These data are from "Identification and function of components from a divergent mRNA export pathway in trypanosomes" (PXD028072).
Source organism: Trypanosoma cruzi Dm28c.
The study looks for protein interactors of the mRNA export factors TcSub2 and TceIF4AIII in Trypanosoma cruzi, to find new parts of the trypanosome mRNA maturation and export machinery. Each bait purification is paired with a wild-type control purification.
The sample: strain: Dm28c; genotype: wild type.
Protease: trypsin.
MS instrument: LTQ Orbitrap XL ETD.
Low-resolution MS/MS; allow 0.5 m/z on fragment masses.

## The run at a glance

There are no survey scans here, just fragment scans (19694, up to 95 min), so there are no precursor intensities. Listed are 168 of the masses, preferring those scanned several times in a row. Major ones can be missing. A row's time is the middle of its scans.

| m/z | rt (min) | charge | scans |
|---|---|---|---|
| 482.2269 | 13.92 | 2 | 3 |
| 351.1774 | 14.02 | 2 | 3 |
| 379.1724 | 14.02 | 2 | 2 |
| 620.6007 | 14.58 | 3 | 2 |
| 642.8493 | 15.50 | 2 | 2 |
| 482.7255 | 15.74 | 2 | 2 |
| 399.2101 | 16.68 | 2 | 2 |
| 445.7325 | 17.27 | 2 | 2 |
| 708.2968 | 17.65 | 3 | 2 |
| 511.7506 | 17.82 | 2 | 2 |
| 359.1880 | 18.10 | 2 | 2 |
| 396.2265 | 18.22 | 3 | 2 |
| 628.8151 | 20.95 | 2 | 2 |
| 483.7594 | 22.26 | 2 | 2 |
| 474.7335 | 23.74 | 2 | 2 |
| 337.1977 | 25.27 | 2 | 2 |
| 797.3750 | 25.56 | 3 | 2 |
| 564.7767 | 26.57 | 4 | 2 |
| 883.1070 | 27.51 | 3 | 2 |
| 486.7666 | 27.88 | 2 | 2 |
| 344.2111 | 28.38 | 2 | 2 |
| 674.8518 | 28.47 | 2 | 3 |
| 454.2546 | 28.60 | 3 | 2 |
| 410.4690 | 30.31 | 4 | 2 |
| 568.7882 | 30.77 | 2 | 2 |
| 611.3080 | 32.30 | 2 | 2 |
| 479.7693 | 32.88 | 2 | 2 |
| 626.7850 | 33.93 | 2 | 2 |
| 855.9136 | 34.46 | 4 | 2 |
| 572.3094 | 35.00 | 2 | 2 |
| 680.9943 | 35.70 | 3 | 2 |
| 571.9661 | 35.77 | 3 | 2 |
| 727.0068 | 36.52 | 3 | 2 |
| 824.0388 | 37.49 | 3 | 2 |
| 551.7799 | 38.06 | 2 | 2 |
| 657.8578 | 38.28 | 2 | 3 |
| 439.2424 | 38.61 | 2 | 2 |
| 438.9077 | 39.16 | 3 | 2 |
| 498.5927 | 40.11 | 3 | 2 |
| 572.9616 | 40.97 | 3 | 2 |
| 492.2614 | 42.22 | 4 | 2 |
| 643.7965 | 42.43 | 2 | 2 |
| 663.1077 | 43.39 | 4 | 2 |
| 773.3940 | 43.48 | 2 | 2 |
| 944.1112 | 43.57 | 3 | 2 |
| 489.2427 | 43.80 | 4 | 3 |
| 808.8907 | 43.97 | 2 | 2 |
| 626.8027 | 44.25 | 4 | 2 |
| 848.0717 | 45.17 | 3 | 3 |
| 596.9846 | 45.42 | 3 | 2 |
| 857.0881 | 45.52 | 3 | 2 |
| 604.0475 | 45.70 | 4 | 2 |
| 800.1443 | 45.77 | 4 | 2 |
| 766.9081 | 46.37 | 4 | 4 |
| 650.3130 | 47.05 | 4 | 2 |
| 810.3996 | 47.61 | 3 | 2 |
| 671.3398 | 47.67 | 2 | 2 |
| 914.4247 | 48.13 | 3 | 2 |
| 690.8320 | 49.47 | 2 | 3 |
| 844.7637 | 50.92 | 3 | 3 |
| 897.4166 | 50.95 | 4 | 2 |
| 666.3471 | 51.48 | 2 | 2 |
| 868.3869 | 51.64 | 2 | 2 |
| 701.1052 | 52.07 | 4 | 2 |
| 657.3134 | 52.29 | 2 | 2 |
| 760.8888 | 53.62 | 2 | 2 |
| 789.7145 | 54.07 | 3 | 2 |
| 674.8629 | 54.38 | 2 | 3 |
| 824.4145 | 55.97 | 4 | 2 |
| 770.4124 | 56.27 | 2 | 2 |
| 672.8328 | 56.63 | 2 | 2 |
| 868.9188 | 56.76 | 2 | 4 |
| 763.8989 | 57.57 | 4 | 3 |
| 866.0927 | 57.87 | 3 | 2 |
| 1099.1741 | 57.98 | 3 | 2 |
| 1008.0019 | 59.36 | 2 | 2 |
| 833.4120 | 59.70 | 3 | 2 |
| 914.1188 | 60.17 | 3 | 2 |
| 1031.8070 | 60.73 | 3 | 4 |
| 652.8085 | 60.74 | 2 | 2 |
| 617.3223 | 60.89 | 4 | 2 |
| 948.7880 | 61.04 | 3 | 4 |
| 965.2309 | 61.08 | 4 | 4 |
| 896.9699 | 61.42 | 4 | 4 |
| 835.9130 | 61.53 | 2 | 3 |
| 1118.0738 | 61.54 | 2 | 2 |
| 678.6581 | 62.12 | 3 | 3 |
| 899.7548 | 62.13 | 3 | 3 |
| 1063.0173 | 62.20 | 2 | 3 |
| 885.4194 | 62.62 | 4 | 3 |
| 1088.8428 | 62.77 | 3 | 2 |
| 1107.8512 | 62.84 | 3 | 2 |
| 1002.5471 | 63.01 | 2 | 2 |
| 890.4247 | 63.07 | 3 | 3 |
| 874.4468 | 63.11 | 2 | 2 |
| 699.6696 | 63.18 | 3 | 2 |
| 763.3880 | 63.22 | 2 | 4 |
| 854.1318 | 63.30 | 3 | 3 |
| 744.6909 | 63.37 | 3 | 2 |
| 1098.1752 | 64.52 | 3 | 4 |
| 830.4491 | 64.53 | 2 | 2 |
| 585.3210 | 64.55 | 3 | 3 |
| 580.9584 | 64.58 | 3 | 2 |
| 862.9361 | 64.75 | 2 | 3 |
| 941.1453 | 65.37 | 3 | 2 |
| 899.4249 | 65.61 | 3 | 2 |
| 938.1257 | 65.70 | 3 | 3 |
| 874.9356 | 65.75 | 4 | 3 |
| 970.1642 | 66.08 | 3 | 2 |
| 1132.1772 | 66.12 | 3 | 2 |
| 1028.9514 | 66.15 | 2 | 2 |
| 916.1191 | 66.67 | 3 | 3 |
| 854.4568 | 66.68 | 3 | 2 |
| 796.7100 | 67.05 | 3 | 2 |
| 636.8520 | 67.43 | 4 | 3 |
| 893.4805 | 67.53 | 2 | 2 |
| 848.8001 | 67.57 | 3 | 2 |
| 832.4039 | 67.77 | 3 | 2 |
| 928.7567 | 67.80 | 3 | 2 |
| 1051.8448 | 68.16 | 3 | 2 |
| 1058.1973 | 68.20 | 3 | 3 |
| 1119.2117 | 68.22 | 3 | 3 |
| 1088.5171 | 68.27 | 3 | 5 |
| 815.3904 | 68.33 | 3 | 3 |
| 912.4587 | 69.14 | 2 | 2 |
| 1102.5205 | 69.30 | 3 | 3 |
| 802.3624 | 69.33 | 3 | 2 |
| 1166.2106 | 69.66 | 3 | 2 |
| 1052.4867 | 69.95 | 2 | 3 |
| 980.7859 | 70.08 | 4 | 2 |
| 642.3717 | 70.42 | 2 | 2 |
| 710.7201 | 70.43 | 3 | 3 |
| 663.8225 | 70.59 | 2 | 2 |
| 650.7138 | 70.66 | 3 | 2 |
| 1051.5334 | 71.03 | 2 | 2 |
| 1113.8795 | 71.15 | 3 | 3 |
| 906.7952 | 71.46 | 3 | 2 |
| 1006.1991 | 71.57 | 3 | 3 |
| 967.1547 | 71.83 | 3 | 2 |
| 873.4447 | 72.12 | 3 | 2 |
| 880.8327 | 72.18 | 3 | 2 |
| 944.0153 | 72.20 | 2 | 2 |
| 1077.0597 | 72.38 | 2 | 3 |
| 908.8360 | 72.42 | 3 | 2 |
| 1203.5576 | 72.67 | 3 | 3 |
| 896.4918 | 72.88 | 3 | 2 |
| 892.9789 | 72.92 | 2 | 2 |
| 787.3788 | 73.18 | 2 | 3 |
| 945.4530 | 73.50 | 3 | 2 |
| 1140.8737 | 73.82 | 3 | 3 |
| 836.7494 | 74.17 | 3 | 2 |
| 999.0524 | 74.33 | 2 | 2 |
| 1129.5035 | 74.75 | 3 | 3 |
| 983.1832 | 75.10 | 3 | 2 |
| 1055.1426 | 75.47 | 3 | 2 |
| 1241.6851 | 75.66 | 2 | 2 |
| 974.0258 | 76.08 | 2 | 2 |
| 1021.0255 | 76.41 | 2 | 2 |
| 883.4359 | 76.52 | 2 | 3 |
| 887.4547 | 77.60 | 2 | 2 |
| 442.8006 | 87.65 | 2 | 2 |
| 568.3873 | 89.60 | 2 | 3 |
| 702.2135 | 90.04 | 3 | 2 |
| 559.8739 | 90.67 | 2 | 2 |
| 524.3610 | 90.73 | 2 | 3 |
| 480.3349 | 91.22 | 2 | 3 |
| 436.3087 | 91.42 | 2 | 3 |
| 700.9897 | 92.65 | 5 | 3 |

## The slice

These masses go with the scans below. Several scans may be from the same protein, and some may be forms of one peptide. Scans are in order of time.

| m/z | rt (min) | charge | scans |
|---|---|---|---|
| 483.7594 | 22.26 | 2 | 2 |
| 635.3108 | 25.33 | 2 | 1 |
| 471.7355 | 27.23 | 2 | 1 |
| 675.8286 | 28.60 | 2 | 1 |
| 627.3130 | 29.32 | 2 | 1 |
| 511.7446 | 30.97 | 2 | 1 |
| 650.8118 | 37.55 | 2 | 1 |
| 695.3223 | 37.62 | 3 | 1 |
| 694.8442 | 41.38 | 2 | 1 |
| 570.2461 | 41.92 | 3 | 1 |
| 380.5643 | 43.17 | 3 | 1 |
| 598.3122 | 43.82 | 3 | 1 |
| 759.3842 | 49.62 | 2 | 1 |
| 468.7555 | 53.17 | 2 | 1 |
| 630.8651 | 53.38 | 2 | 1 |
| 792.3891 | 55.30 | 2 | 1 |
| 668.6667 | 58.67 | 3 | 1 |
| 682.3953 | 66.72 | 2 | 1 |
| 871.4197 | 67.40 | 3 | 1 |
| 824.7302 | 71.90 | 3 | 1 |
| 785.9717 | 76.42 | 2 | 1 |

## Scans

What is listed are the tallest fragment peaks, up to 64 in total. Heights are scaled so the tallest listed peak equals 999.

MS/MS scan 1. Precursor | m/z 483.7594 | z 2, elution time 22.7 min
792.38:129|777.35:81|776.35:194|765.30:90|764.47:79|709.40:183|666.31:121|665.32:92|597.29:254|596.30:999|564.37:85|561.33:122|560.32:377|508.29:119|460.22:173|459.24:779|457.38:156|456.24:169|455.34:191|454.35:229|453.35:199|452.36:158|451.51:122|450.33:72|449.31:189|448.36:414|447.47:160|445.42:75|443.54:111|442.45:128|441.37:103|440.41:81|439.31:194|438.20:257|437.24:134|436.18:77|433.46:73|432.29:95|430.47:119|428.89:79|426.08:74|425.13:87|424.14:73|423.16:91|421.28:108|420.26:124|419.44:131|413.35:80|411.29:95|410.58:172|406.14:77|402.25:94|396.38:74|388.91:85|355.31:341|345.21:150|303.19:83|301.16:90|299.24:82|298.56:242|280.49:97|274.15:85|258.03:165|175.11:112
Proposed peptide: AGELHNAVR, probability 99%
From: Kinesin-like protein (TCDM_08966, V5D733)
Peak assignments: 175.11 is y1 | 258.03 is b3 | 274.15 is y2 | 345.21 is y3 | 355.31 is y6(2+) | 448.36 is y8(2+) | 459.24 is y4 | 460.22 is y4 13C | 508.29 is b5 | 596.30 is y5 | 597.29 is y5 13C | 709.40 is y6 | 764.47 is a8 | 792.38 is b8

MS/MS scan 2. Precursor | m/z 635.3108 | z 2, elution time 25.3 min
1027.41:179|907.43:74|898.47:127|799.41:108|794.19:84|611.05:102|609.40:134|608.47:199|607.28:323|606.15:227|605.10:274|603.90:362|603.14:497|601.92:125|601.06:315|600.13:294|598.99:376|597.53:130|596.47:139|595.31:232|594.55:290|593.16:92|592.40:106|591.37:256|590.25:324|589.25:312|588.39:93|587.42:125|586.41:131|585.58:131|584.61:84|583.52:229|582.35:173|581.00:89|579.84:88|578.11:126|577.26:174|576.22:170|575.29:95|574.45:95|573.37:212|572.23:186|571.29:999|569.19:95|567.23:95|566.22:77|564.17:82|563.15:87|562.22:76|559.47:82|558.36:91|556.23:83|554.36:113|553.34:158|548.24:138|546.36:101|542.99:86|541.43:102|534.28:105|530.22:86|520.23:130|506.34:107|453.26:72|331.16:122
Proposed peptide: NKEVENVYM(ox)K, probability 90%
From: Kinesin-like protein (TCDM_08966, V5D733)
Peak assignments: 453.26 is b4-H2O | 556.23 is y4 | 562.22 is b9(2+) | 582.35 is b5-H2O | 799.41 is y6 | 898.47 is y7 | 1027.41 is y8

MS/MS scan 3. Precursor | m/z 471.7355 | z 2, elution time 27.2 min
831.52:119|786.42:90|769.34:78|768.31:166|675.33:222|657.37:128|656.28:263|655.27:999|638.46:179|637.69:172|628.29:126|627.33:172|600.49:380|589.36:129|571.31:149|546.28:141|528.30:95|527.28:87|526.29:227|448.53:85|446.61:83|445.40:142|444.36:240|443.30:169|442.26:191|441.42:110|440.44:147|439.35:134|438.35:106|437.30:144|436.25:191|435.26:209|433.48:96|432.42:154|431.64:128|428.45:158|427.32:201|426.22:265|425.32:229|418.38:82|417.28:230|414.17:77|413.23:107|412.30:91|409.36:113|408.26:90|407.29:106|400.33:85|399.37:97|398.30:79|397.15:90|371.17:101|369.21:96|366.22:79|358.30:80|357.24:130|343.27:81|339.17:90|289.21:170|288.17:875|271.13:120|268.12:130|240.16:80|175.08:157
Proposed peptide: (pyro)-QREEELR, probability 99%
From: Kinesin-like protein (TCDM_08966, V5D733)
Peak assignments: 175.08 is y1 | 240.16 is a2 | 268.12 is b2 | 271.13 is y2-NH3 | 288.17 is y2 | 369.21 is a3 | 397.15 is b3 | 417.28 is y3 | 418.38 is y3 13C | 526.29 is b4 | 527.28 is b4 13C | 528.30 is y4-H2O | 546.28 is y4 | 655.27 is b5 | 656.28 is b5 13C | 675.33 is y5 | 768.31 is b6 | 769.34 is b6 13C | 831.52 is y6

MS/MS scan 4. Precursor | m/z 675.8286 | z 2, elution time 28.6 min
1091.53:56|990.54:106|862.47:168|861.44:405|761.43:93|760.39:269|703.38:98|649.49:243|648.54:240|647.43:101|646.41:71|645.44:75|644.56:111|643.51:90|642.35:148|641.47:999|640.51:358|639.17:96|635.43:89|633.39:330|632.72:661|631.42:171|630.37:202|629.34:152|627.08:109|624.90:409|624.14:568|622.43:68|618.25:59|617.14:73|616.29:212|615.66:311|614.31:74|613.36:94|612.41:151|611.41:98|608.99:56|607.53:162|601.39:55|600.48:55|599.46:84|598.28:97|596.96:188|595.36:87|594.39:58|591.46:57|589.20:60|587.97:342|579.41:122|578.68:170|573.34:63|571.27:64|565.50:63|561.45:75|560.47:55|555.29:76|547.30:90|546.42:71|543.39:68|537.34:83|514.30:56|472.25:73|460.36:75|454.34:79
Proposed peptide: SATTETGDQATLR, probability 99%
From: Uncharacterized protein (ECC02_000894, A0A7J6YH07)
Peak assignments: 460.36 is y4 | 472.25 is b5-H2O | 546.42 is y10(2+) | 571.27 is y5-NH3 | 573.34 is b6-H2O | 591.46 is b6 | 596.96 is y11(2+) | 630.37 is b7-H2O | 632.72 is y12(2+) | 703.38 is y6 | 760.39 is y7 | 761.43 is y7 13C | 861.44 is y8 | 862.47 is y8 13C | 990.54 is y9 | 1091.53 is y10

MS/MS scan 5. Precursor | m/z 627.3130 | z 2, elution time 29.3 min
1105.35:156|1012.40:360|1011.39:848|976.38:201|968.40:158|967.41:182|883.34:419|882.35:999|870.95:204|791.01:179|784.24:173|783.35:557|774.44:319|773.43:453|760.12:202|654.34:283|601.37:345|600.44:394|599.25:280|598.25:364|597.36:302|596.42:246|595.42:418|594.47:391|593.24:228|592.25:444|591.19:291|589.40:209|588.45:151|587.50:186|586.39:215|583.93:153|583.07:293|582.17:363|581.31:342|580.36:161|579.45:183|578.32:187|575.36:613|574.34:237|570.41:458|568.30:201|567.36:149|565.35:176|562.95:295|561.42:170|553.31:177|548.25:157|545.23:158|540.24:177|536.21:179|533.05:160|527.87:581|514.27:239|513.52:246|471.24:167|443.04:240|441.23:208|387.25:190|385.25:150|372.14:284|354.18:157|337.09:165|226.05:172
Relative to scan 2, the neutral mass is about 16.00 Da lighter. Shifted by that mass: that scan's y4 to 540.24, y6 to 783.35, y7 to 882.35, y8 to 1011.39.
Proposed peptide: NKEVENVYMK, probability 99%
From: Kinesin-like protein (TCDM_08966, V5D733)
Peak assignments: 226.05 is b2-NH3 | 354.18 is b3-H2O | 372.14 is b3 | 441.23 is y3 | 471.24 is b4 | 540.24 is y4 | 570.41 is y9(2+) | 654.34 is y5 | 783.35 is y6 | 784.24 is y6 13C | 882.35 is y7 | 883.34 is y7 13C | 976.38 is b8 | 1011.39 is y8 | 1012.40 is y8 13C

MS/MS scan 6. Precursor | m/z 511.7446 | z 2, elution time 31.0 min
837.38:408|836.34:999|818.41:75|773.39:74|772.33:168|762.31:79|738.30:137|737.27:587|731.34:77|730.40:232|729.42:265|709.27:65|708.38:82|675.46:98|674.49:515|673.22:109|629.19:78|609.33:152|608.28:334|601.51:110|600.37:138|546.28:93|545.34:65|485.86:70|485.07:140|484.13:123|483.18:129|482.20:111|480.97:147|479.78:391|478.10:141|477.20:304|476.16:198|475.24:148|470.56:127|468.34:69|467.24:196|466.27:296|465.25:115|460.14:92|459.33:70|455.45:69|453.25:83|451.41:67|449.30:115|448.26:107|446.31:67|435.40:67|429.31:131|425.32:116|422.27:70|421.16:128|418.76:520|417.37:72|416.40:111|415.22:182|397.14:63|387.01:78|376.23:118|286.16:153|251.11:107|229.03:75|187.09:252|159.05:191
Proposed peptide: SVVEMTDNK, probability 99%
From: Kinesin-like protein (TCDM_08966, V5D733)
Peak assignments: 159.05 is a2 | 187.09 is b2 | 286.16 is b3 | 376.23 is y3 | 397.14 is b4-H2O | 415.22 is b4 | 418.76 is y7(2+) | 460.14 is y4-NH3 | 477.20 is y4 | 546.28 is b5 | 608.28 is y5 | 609.33 is y5 13C | 629.19 is b6-H2O | 737.27 is y6 | 738.30 is y6 13C | 762.31 is b7 | 818.41 is y7-H2O | 836.34 is y7 | 837.38 is y7 13C

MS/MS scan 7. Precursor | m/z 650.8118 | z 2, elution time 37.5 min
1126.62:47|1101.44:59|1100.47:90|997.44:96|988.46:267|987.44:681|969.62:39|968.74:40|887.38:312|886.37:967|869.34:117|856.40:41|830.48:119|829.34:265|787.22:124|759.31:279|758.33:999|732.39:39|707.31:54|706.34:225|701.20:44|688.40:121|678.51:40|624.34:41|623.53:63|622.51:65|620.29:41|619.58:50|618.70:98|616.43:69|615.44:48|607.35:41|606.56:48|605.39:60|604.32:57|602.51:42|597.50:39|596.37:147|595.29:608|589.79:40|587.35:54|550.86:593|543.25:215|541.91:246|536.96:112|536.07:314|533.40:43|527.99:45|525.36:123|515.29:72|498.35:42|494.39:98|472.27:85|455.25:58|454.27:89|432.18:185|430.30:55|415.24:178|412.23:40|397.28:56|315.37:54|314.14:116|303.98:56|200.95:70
Proposed peptide: AEITGAYYQER, probability 99%
From: Kinesin-like protein (TCDM_08966, V5D733)
Peak assignments: 200.95 is b2 | 314.14 is b3 | 397.28 is b4-H2O | 415.24 is b4 | 432.18 is y3 | 454.27 is b5-H2O | 472.27 is b5 | 494.39 is y8(2+) | 515.29 is a6 | 541.91 is y9-H2O(2+) | 543.25 is b6 | 550.86 is y9(2+) | 595.29 is y4 | 596.37 is y4 13C | 615.44 is y10(2+) | 688.40 is b7-H2O | 706.34 is b7 | 707.31 is b7 13C | 758.33 is y5 | 759.31 is y5 13C | 829.34 is y6 | 830.48 is y6 13C | 869.34 is b8 | 886.37 is y7 | 887.38 is y7 13C | 987.44 is y8 | 988.46 is y8 13C | 997.44 is b9 | 1100.47 is y9 | 1101.44 is y9 13C | 1126.62 is b10

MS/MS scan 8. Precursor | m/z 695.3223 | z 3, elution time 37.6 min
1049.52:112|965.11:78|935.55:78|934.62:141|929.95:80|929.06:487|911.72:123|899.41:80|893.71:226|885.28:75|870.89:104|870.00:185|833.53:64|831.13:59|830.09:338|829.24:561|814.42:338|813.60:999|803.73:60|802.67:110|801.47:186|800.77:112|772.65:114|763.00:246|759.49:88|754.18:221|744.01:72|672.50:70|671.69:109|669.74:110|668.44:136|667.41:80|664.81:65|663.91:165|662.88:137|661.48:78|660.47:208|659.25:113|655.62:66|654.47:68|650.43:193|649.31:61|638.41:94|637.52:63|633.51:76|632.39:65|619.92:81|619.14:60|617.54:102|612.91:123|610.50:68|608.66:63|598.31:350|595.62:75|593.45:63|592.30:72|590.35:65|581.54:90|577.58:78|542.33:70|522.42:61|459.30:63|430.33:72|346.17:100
Proposed peptide: TDEITQGDAADAHSELPSAR, probability 90%
From: Kinesin-like protein (TCDM_08966, V5D733)
Peak assignments: 346.17 is b3 | 430.33 is y4 | 459.30 is b4 | 577.58 is y11(2+) | 612.91 is y12(2+) | 759.49 is y7 | 813.60 is y16(2+) | 870.00 is y17(2+) | 934.62 is y18(2+)

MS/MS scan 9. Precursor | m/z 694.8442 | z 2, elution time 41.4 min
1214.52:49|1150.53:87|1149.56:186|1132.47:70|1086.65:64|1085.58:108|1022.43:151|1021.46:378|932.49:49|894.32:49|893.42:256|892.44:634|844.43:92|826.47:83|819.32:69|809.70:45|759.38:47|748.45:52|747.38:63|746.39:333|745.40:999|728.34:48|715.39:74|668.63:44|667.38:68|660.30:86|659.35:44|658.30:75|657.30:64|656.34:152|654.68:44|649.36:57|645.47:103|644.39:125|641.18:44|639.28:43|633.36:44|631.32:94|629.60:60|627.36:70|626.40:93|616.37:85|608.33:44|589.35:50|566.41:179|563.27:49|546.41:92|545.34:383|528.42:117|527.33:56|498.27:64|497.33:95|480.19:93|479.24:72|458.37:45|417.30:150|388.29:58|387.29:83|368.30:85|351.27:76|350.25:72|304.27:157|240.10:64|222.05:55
Proposed peptide: (pyro)-QKQEFAEQLER, probability 99%
From: Kinesin-like protein (TCDM_08966, V5D733)
Peak assignments: 240.10 is b2 | 304.27 is y2 | 350.25 is b3-H2O | 351.27 is b3-NH3 | 368.30 is b3 | 417.30 is y3 | 479.24 is b4-H2O | 480.19 is b4-NH3 | 497.33 is b4 | 527.33 is y4-H2O | 528.42 is y4-NH3 | 545.34 is y4 | 546.41 is y4 13C | 566.41 is y9-H2O(2+) | 616.37 is a5 | 626.40 is b5-H2O | 644.39 is b5 | 656.34 is y5-H2O | 715.39 is b6 | 728.34 is y6-NH3 | 745.40 is y6 | 746.39 is y6 13C | 826.47 is b7-H2O | 844.43 is b7 | 892.44 is y7 | 893.42 is y7 13C | 1021.46 is y8 | 1022.43 is y8 13C | 1085.58 is b9 | 1086.65 is b9 13C | 1149.56 is y9 | 1150.53 is y9 13C | 1214.52 is b10

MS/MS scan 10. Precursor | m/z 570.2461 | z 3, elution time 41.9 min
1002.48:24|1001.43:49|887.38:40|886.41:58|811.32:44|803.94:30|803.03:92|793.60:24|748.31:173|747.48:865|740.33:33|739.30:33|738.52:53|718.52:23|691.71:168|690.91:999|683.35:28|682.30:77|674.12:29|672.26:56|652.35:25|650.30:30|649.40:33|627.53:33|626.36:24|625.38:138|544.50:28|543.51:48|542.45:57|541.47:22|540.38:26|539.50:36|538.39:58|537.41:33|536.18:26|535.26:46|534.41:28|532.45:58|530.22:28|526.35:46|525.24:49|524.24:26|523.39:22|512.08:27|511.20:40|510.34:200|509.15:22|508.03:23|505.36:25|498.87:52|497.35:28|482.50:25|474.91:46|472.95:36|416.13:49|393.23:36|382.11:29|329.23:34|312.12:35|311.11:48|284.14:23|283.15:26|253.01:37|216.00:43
Proposed peptide: NTIMDDAHESSDAFR, probability 99%
From: Kinesin-like protein (TCDM_08966, V5D733)
Peak assignments: 216.00 is b2 | 329.23 is b3 | 393.23 is y3 | 510.34 is y9(2+) | 625.38 is y11(2+) | 672.26 is b6-H2O | 682.30 is y6 | 683.35 is y6 13C | 690.91 is y12(2+) | 747.48 is y13(2+) | 811.32 is y7

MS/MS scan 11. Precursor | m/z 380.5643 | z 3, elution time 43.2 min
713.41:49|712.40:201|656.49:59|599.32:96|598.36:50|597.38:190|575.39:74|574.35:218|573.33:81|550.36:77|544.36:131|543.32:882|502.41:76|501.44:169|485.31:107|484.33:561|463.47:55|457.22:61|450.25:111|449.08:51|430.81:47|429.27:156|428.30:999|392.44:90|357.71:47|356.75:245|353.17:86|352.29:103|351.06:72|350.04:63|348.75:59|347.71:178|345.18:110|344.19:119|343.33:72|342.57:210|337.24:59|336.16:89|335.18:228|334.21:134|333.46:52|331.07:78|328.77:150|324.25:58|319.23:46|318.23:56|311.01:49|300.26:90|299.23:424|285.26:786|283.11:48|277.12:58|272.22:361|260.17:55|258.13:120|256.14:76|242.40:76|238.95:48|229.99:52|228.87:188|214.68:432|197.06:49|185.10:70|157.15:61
Proposed peptide: VRDLLDPALK, probability 99%
From: Kinesin-like protein (TCDM_08966, V5D733)
Peak assignments: 214.68 is y4(2+) | 256.14 is b2 | 260.17 is y2 | 272.22 is y5(2+) | 299.23 is b5(2+) | 328.77 is y6(2+) | 347.71 is b6-H2O(2+) or y9(3+) | 356.75 is b6(2+) | 428.30 is y4 | 429.27 is y4 13C | 484.33 is b4 | 485.31 is b4 13C | 543.32 is y5 | 544.36 is y5 13C | 597.38 is b5 | 598.36 is b5 13C | 656.49 is y6 | 712.40 is b6 | 713.41 is b6 13C

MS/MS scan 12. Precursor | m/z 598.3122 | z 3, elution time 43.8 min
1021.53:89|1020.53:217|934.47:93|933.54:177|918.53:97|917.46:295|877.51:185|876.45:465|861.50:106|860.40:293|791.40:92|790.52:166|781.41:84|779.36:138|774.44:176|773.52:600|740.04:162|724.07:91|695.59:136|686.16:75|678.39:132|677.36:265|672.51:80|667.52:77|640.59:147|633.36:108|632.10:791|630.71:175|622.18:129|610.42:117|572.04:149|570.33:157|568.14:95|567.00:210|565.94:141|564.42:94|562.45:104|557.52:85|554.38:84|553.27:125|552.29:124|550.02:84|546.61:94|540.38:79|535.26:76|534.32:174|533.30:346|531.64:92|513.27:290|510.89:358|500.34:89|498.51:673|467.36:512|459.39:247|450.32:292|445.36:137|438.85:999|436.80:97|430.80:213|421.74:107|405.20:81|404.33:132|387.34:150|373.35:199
Proposed peptide: IRQDPYSGPFVEGVTK, probability 99%
From: Kinesin-like protein (TCDM_08966, V5D733)
Peak assignments: 404.33 is y4 | 438.85 is y8(2+) | 459.39 is b8(2+) | 467.36 is y9(2+) | 510.89 is y10(2+) | 513.27 is b4 | 533.30 is y5 | 610.42 is b5 | 686.16 is b12-H2O(2+) | 695.59 is b12(2+) | 724.07 is b13(2+) | 773.52 is b14(2+) | 779.36 is y7 | 860.40 is b7 | 861.50 is b7 13C | 876.45 is y8 | 877.51 is y8 13C | 917.46 is b8 | 918.53 is b8 13C | 933.54 is y9 | 934.47 is y9 13C | 1020.53 is y10 | 1021.53 is y10 13C

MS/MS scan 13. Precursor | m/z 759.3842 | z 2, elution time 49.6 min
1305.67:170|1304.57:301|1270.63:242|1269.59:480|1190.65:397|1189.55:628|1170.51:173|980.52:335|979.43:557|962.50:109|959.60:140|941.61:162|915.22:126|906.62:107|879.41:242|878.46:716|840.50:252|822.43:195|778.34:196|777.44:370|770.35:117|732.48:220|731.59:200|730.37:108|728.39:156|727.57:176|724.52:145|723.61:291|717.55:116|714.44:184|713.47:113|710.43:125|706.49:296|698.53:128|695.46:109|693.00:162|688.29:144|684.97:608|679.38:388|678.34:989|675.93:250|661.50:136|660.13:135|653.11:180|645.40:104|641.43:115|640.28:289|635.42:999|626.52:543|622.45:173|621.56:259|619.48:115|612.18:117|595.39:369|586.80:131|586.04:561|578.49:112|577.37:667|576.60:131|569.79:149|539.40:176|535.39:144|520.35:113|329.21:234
Proposed peptide: VNDPLTTVTGGMANK, probability 99%
From: Kinesin-like protein (TCDM_08966, V5D733)
Peak assignments: 329.21 is b3 | 520.35 is y5 | 539.40 is b5 | 577.37 is y6 | 578.49 is y6 13C | 595.39 is y12(2+) | 640.28 is b6 | 641.43 is b6 13C | 653.11 is y13(2+) | 678.34 is y7 | 679.38 is y7 13C | 777.44 is y8 | 778.34 is y8 13C | 822.43 is b8-H2O | 840.50 is b8 | 878.46 is y9 | 879.41 is y9 13C | 941.61 is b9 | 962.50 is y10-NH3 | 979.43 is y10 | 980.52 is y10 13C | 1189.55 is y12 | 1190.65 is y12 13C | 1304.57 is y13 | 1305.67 is y13 13C

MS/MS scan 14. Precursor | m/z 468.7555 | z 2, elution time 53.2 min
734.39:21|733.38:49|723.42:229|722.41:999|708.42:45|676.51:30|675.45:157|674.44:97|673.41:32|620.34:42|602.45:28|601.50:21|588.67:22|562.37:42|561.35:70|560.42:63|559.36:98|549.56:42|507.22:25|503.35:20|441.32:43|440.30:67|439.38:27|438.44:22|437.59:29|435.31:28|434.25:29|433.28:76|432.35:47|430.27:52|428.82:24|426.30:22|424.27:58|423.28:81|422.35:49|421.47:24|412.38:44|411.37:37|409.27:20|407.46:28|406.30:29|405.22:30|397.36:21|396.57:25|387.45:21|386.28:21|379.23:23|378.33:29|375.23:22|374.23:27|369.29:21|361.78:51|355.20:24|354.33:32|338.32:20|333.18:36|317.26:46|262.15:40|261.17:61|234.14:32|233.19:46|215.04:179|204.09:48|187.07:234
Proposed peptide: DVYELIGK, probability 99%
From: Kinesin-like protein (TCDM_08966, V5D733)
Peak assignments: 187.07 is a2 or y2-NH3 | 204.09 is y2 | 215.04 is b2 | 317.26 is y3 | 430.27 is y4 | 507.22 is b4 | 559.36 is y5 | 620.34 is b5 | 722.41 is y6 | 723.42 is y6 13C | 733.38 is b6 | 734.39 is b6 13C

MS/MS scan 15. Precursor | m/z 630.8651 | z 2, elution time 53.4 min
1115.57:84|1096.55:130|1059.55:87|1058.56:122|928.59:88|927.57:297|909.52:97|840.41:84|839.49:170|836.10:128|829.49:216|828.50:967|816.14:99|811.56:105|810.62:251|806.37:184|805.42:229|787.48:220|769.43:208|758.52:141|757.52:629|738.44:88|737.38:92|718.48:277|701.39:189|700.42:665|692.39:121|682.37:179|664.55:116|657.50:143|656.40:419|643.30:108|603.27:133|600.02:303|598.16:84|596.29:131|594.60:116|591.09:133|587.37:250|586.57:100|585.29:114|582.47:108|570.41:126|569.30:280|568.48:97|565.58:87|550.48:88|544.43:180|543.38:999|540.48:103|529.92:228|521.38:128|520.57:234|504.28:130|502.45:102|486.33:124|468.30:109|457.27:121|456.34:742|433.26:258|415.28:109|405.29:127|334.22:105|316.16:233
Proposed peptide: TTMVATLSPLVK, probability 99%
From: Kinesin-like protein (TCDM_08966, V5D733)
Peak assignments: 316.16 is b3-H2O | 334.22 is b3 | 405.29 is a4 | 433.26 is b4 | 456.34 is y4 | 457.27 is y4 13C | 486.33 is b5-H2O | 504.28 is b5 | 529.92 is y10(2+) | 543.38 is y5 | 544.43 is y5 13C | 587.37 is b6-H2O | 656.40 is y6 | 657.50 is y6 13C | 700.42 is b7-H2O | 701.39 is b7-H2O 13C | 718.48 is b7 | 757.52 is y7 | 758.52 is y7 13C | 787.48 is b8-H2O | 805.42 is b8 | 828.50 is y8 | 829.49 is y8 13C | 927.57 is y9 | 928.59 is y9 13C | 1058.56 is y10 | 1059.55 is y10 13C | 1096.55 is b11-H2O

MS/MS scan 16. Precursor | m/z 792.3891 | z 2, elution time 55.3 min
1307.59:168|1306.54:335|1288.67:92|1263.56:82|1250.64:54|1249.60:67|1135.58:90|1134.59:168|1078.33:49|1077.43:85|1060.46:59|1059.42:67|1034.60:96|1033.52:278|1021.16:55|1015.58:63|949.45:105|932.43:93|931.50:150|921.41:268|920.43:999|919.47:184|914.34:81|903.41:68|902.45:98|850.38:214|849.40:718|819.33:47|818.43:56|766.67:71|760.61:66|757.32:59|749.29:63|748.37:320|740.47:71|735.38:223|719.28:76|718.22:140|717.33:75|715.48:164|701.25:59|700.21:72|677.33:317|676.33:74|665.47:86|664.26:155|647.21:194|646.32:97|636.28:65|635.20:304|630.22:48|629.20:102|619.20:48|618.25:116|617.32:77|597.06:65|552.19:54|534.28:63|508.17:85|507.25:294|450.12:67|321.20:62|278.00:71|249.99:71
Proposed peptide: NYGDTLATLQWSSK, probability 99%
From: Kinesin-like protein (TCDM_08966, V5D733)
Peak assignments: 249.99 is a2 | 278.00 is b2 | 321.20 is y3 | 450.12 is b4 | 507.25 is y4 | 508.17 is y4 13C | 534.28 is b5-NH3 | 617.32 is y5-H2O | 618.25 is y5-NH3 | 619.20 is y5-NH3 13C | 635.20 is y5 | 646.32 is b6-H2O | 647.21 is b6-NH3 | 664.26 is b6 | 717.33 is b7-H2O | 718.22 is b7-NH3 | 719.28 is b7-NH3 13C | 735.38 is b7 or y13(2+) | 748.37 is y6 | 749.29 is y6 13C | 818.43 is b8-H2O | 849.40 is y7 | 850.38 is y7 13C | 902.45 is y8-H2O | 920.43 is y8 | 921.41 is y8 13C | 931.50 is b9-H2O | 949.45 is b9 | 1015.58 is y9-H2O | 1033.52 is y9 | 1034.60 is y9 13C | 1059.42 is b10-H2O | 1077.43 is b10 | 1078.33 is b10 13C | 1134.59 is y10 | 1135.58 is y10 13C | 1249.60 is y11 | 1250.64 is y11 13C | 1263.56 is b11 | 1288.67 is y12-H2O | 1306.54 is y12 | 1307.59 is y12 13C

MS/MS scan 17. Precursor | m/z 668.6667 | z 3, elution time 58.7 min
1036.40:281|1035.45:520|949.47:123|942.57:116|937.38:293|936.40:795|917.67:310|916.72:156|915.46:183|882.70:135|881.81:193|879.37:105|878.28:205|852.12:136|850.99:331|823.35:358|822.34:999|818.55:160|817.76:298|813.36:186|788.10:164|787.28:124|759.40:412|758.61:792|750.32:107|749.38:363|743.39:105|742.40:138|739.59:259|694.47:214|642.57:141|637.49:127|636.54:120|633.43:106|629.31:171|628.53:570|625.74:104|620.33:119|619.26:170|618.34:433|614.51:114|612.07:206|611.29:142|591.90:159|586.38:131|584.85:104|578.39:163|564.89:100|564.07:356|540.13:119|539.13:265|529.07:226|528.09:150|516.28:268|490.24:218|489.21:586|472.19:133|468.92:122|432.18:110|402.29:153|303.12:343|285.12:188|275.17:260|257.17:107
Proposed peptide: VRPFIAEELAEMEGQER, probability 99%
From: Kinesin-like protein (TCDM_08966, V5D733)
Peak assignments: 432.18 is y3 | 489.21 is y4 | 490.24 is y4 13C | 564.07 is b10(2+) | 618.34 is y5 | 619.26 is y5 13C | 628.53 is b11(2+) | 749.38 is y6 | 750.32 is y6 13C | 758.61 is b13(2+) | 787.28 is b14(2+) | 813.36 is b7 | 850.99 is b15(2+) | 878.28 is y7 | 879.37 is y7 13C | 915.46 is b16(2+) | 942.57 is b8 | 949.47 is y8

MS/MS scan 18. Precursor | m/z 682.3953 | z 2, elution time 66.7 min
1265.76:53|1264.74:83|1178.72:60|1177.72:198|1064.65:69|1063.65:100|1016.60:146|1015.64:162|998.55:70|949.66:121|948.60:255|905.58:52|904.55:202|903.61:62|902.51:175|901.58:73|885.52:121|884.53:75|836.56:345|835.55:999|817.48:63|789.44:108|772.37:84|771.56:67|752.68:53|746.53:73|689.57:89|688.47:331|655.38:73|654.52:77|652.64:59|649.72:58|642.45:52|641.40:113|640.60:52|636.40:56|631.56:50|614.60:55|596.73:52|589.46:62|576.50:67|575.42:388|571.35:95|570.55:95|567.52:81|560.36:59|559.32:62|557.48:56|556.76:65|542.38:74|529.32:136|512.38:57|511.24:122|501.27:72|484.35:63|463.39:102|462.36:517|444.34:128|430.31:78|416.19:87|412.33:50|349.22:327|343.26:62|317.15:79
Proposed peptide: VSNDLFLILTTK, probability 99%
From: Kinesin-like protein (TCDM_08966, V5D733)
Peak assignments: 349.22 is y3 | 416.19 is b4 | 444.34 is y4-H2O | 462.36 is y4 | 463.39 is y4 13C | 501.27 is a5 | 511.24 is b5-H2O | 529.32 is b5 | 557.48 is y5-H2O | 575.42 is y5 | 576.50 is y5 13C | 589.46 is y10(2+) | 688.47 is y6 | 689.57 is y6 13C | 771.56 is b7-H2O | 772.37 is b7-NH3 | 789.44 is b7 | 817.48 is y7-H2O | 835.55 is y7 | 836.56 is y7 13C | 884.53 is b8-H2O | 885.52 is b8-NH3 | 902.51 is b8 | 903.61 is b8 13C | 948.60 is y8 | 949.66 is y8 13C | 998.55 is b9-NH3 | 1015.64 is b9 | 1063.65 is y9 | 1064.65 is y9 13C | 1177.72 is y10 | 1178.72 is y10 13C | 1264.74 is y11 | 1265.76 is y11 13C

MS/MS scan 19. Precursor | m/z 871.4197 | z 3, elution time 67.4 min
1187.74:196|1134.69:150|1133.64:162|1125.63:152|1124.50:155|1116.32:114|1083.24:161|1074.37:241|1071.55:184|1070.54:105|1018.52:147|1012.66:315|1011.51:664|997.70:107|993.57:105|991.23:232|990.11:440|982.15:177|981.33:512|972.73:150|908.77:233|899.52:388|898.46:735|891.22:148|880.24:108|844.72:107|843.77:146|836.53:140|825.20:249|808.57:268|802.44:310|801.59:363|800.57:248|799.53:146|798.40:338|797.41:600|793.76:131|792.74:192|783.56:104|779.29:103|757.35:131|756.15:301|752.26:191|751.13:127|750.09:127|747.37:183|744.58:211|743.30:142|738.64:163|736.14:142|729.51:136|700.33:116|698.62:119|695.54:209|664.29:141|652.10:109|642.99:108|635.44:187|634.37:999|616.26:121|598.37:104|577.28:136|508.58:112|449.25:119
Proposed peptide: DLVPHVFDGFNSC(cam)ILTYGQTGSGK, probability 90%
From: Kinesin-like protein (TCDM_08966, V5D733)
Peak assignments: 449.25 is y5 | 577.28 is y6 | 634.37 is y7 | 635.44 is y7 13C | 642.99 is y12(2+) | 743.30 is y14(2+) | 797.41 is y8 | 798.40 is y8 13C | 801.59 is b14(2+) | 898.46 is y9 | 899.52 is y9 13C | 908.77 is b16(2+) | 990.11 is b17(2+) | 993.57 is y10-H2O | 1011.51 is y10 | 1012.66 is y10 13C | 1018.52 is b18(2+)

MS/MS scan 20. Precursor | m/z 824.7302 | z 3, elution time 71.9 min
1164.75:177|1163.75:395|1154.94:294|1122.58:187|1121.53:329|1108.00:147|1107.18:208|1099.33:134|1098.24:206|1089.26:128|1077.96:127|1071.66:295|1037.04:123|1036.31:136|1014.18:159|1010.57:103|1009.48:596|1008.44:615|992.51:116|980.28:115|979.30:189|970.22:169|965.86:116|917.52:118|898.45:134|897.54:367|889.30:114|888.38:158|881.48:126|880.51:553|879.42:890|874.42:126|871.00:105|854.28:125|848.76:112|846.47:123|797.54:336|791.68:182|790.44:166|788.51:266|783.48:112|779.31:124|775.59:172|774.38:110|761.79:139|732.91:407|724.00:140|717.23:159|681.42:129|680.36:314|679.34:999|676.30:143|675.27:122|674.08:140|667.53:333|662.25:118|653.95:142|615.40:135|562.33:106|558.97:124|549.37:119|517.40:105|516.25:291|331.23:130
Proposed peptide: ESKDDAAESVFTALEAEYNAALK, probability 99%
From: Kinesin-like protein (TCDM_08966, V5D733)
Peak assignments: 331.23 is y3 | 516.25 is y5 | 517.40 is y5 13C | 676.30 is b13(2+) | 679.34 is y6 | 680.36 is y6 13C | 717.23 is b7 | 732.91 is b14(2+) | 788.51 is b15-H2O(2+) | 797.54 is b15(2+) | 879.42 is y8 | 880.51 is y8 13C | 888.38 is b17-H2O(2+) | 897.54 is b17(2+) | 1008.44 is y9 | 1071.66 is b20(2+) | 1107.18 is b21(2+) | 1121.53 is y10 | 1122.58 is y10 13C | 1163.75 is b22(2+)

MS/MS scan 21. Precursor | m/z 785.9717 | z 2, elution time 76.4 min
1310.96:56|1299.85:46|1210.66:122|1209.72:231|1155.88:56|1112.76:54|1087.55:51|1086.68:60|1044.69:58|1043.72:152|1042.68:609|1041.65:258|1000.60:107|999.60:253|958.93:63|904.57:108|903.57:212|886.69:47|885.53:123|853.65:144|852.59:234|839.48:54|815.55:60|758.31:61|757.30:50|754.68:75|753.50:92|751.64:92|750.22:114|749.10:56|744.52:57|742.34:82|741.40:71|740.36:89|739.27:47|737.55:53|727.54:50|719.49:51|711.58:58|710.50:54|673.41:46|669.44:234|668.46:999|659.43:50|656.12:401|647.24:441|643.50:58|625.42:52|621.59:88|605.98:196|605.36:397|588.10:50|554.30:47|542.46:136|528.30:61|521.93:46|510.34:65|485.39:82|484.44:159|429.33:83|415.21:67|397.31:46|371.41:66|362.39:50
Proposed peptide: FLTPIFALPSIVPR, probability 99%
From: Uncharacterized protein (ECC02_000894, A0A7J6YH07)
Peak assignments: 362.39 is b3 | 371.41 is y3 | 484.44 is y4 | 605.36 is y11(2+) | 656.12 is y12(2+) | 668.46 is y6 | 669.44 is y6 13C | 719.49 is b6 | 852.59 is y8 | 853.65 is y8 13C | 885.53 is b8-H2O | 886.69 is b8-H2O 13C | 903.57 is b8 | 904.57 is b8 13C | 999.60 is y9 | 1112.76 is y10 | 1209.72 is y11 | 1210.66 is y11 13C | 1299.85 is b12 | 1310.96 is y12

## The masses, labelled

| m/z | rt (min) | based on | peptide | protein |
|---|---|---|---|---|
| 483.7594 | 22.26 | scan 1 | AGELHNAVR | Kinesin-like protein (V5D733) |
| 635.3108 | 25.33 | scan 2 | NKEVENVYM(ox)K | Kinesin-like protein (V5D733) |
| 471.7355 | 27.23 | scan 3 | (pyro)-QREEELR | Kinesin-like protein (V5D733) |
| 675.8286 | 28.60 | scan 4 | SATTETGDQATLR | Uncharacterized protein (A0A7J6YH07) |
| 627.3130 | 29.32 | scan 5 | NKEVENVYMK | Kinesin-like protein (V5D733) |
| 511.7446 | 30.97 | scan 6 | SVVEMTDNK | Kinesin-like protein (V5D733) |
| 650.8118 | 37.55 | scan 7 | AEITGAYYQER | Kinesin-like protein (V5D733) |
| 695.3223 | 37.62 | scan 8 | TDEITQGDAADAHSELPSAR | Kinesin-like protein (V5D733) |
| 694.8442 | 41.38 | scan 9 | (pyro)-QKQEFAEQLER | Kinesin-like protein (V5D733) |
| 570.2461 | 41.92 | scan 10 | NTIMDDAHESSDAFR | Kinesin-like protein (V5D733) |
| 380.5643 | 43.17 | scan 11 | VRDLLDPALK | Kinesin-like protein (V5D733) |
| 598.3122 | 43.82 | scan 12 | IRQDPYSGPFVEGVTK | Kinesin-like protein (V5D733) |
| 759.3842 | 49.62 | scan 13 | VNDPLTTVTGGMANK | Kinesin-like protein (V5D733) |
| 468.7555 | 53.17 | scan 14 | DVYELIGK | Kinesin-like protein (V5D733) |
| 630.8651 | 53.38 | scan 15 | TTMVATLSPLVK | Kinesin-like protein (V5D733) |
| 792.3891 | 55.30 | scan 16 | NYGDTLATLQWSSK | Kinesin-like protein (V5D733) |
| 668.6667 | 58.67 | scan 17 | VRPFIAEELAEMEGQER | Kinesin-like protein (V5D733) |
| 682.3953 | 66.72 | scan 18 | VSNDLFLILTTK | Kinesin-like protein (V5D733) |
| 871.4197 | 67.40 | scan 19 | DLVPHVFDGFNSC(cam)ILTYGQTGSGK | Kinesin-like protein (V5D733) |
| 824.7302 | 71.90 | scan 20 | ESKDDAAESVFTALEAEYNAALK | Kinesin-like protein (V5D733) |
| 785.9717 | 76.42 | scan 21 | FLTPIFALPSIVPR | Uncharacterized protein (A0A7J6YH07) |

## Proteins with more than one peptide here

- Scans 1, 2, 3, 5, 6, 7, 8, 9, 10, 11, 12, 13, 14, 15, 16, 17, 18, 19 and 20: 18 peptides of Kinesin-like protein (TCDM_08966, V5D733). These scans cover residues 52-66, 81-97, 99-107, 155-186, 212-223, 253-262, 275-290, 406-416, 442-467, 477-500, 515-525, 584-593, 613-619, 626-648 and 652-671 of its 750 residues.
- Scans 4 and 21: 2 peptides of Uncharacterized protein (ECC02_000894, A0A7J6YH07). These scans cover residues 452-464 and 1663-1676 of its 2184 residues.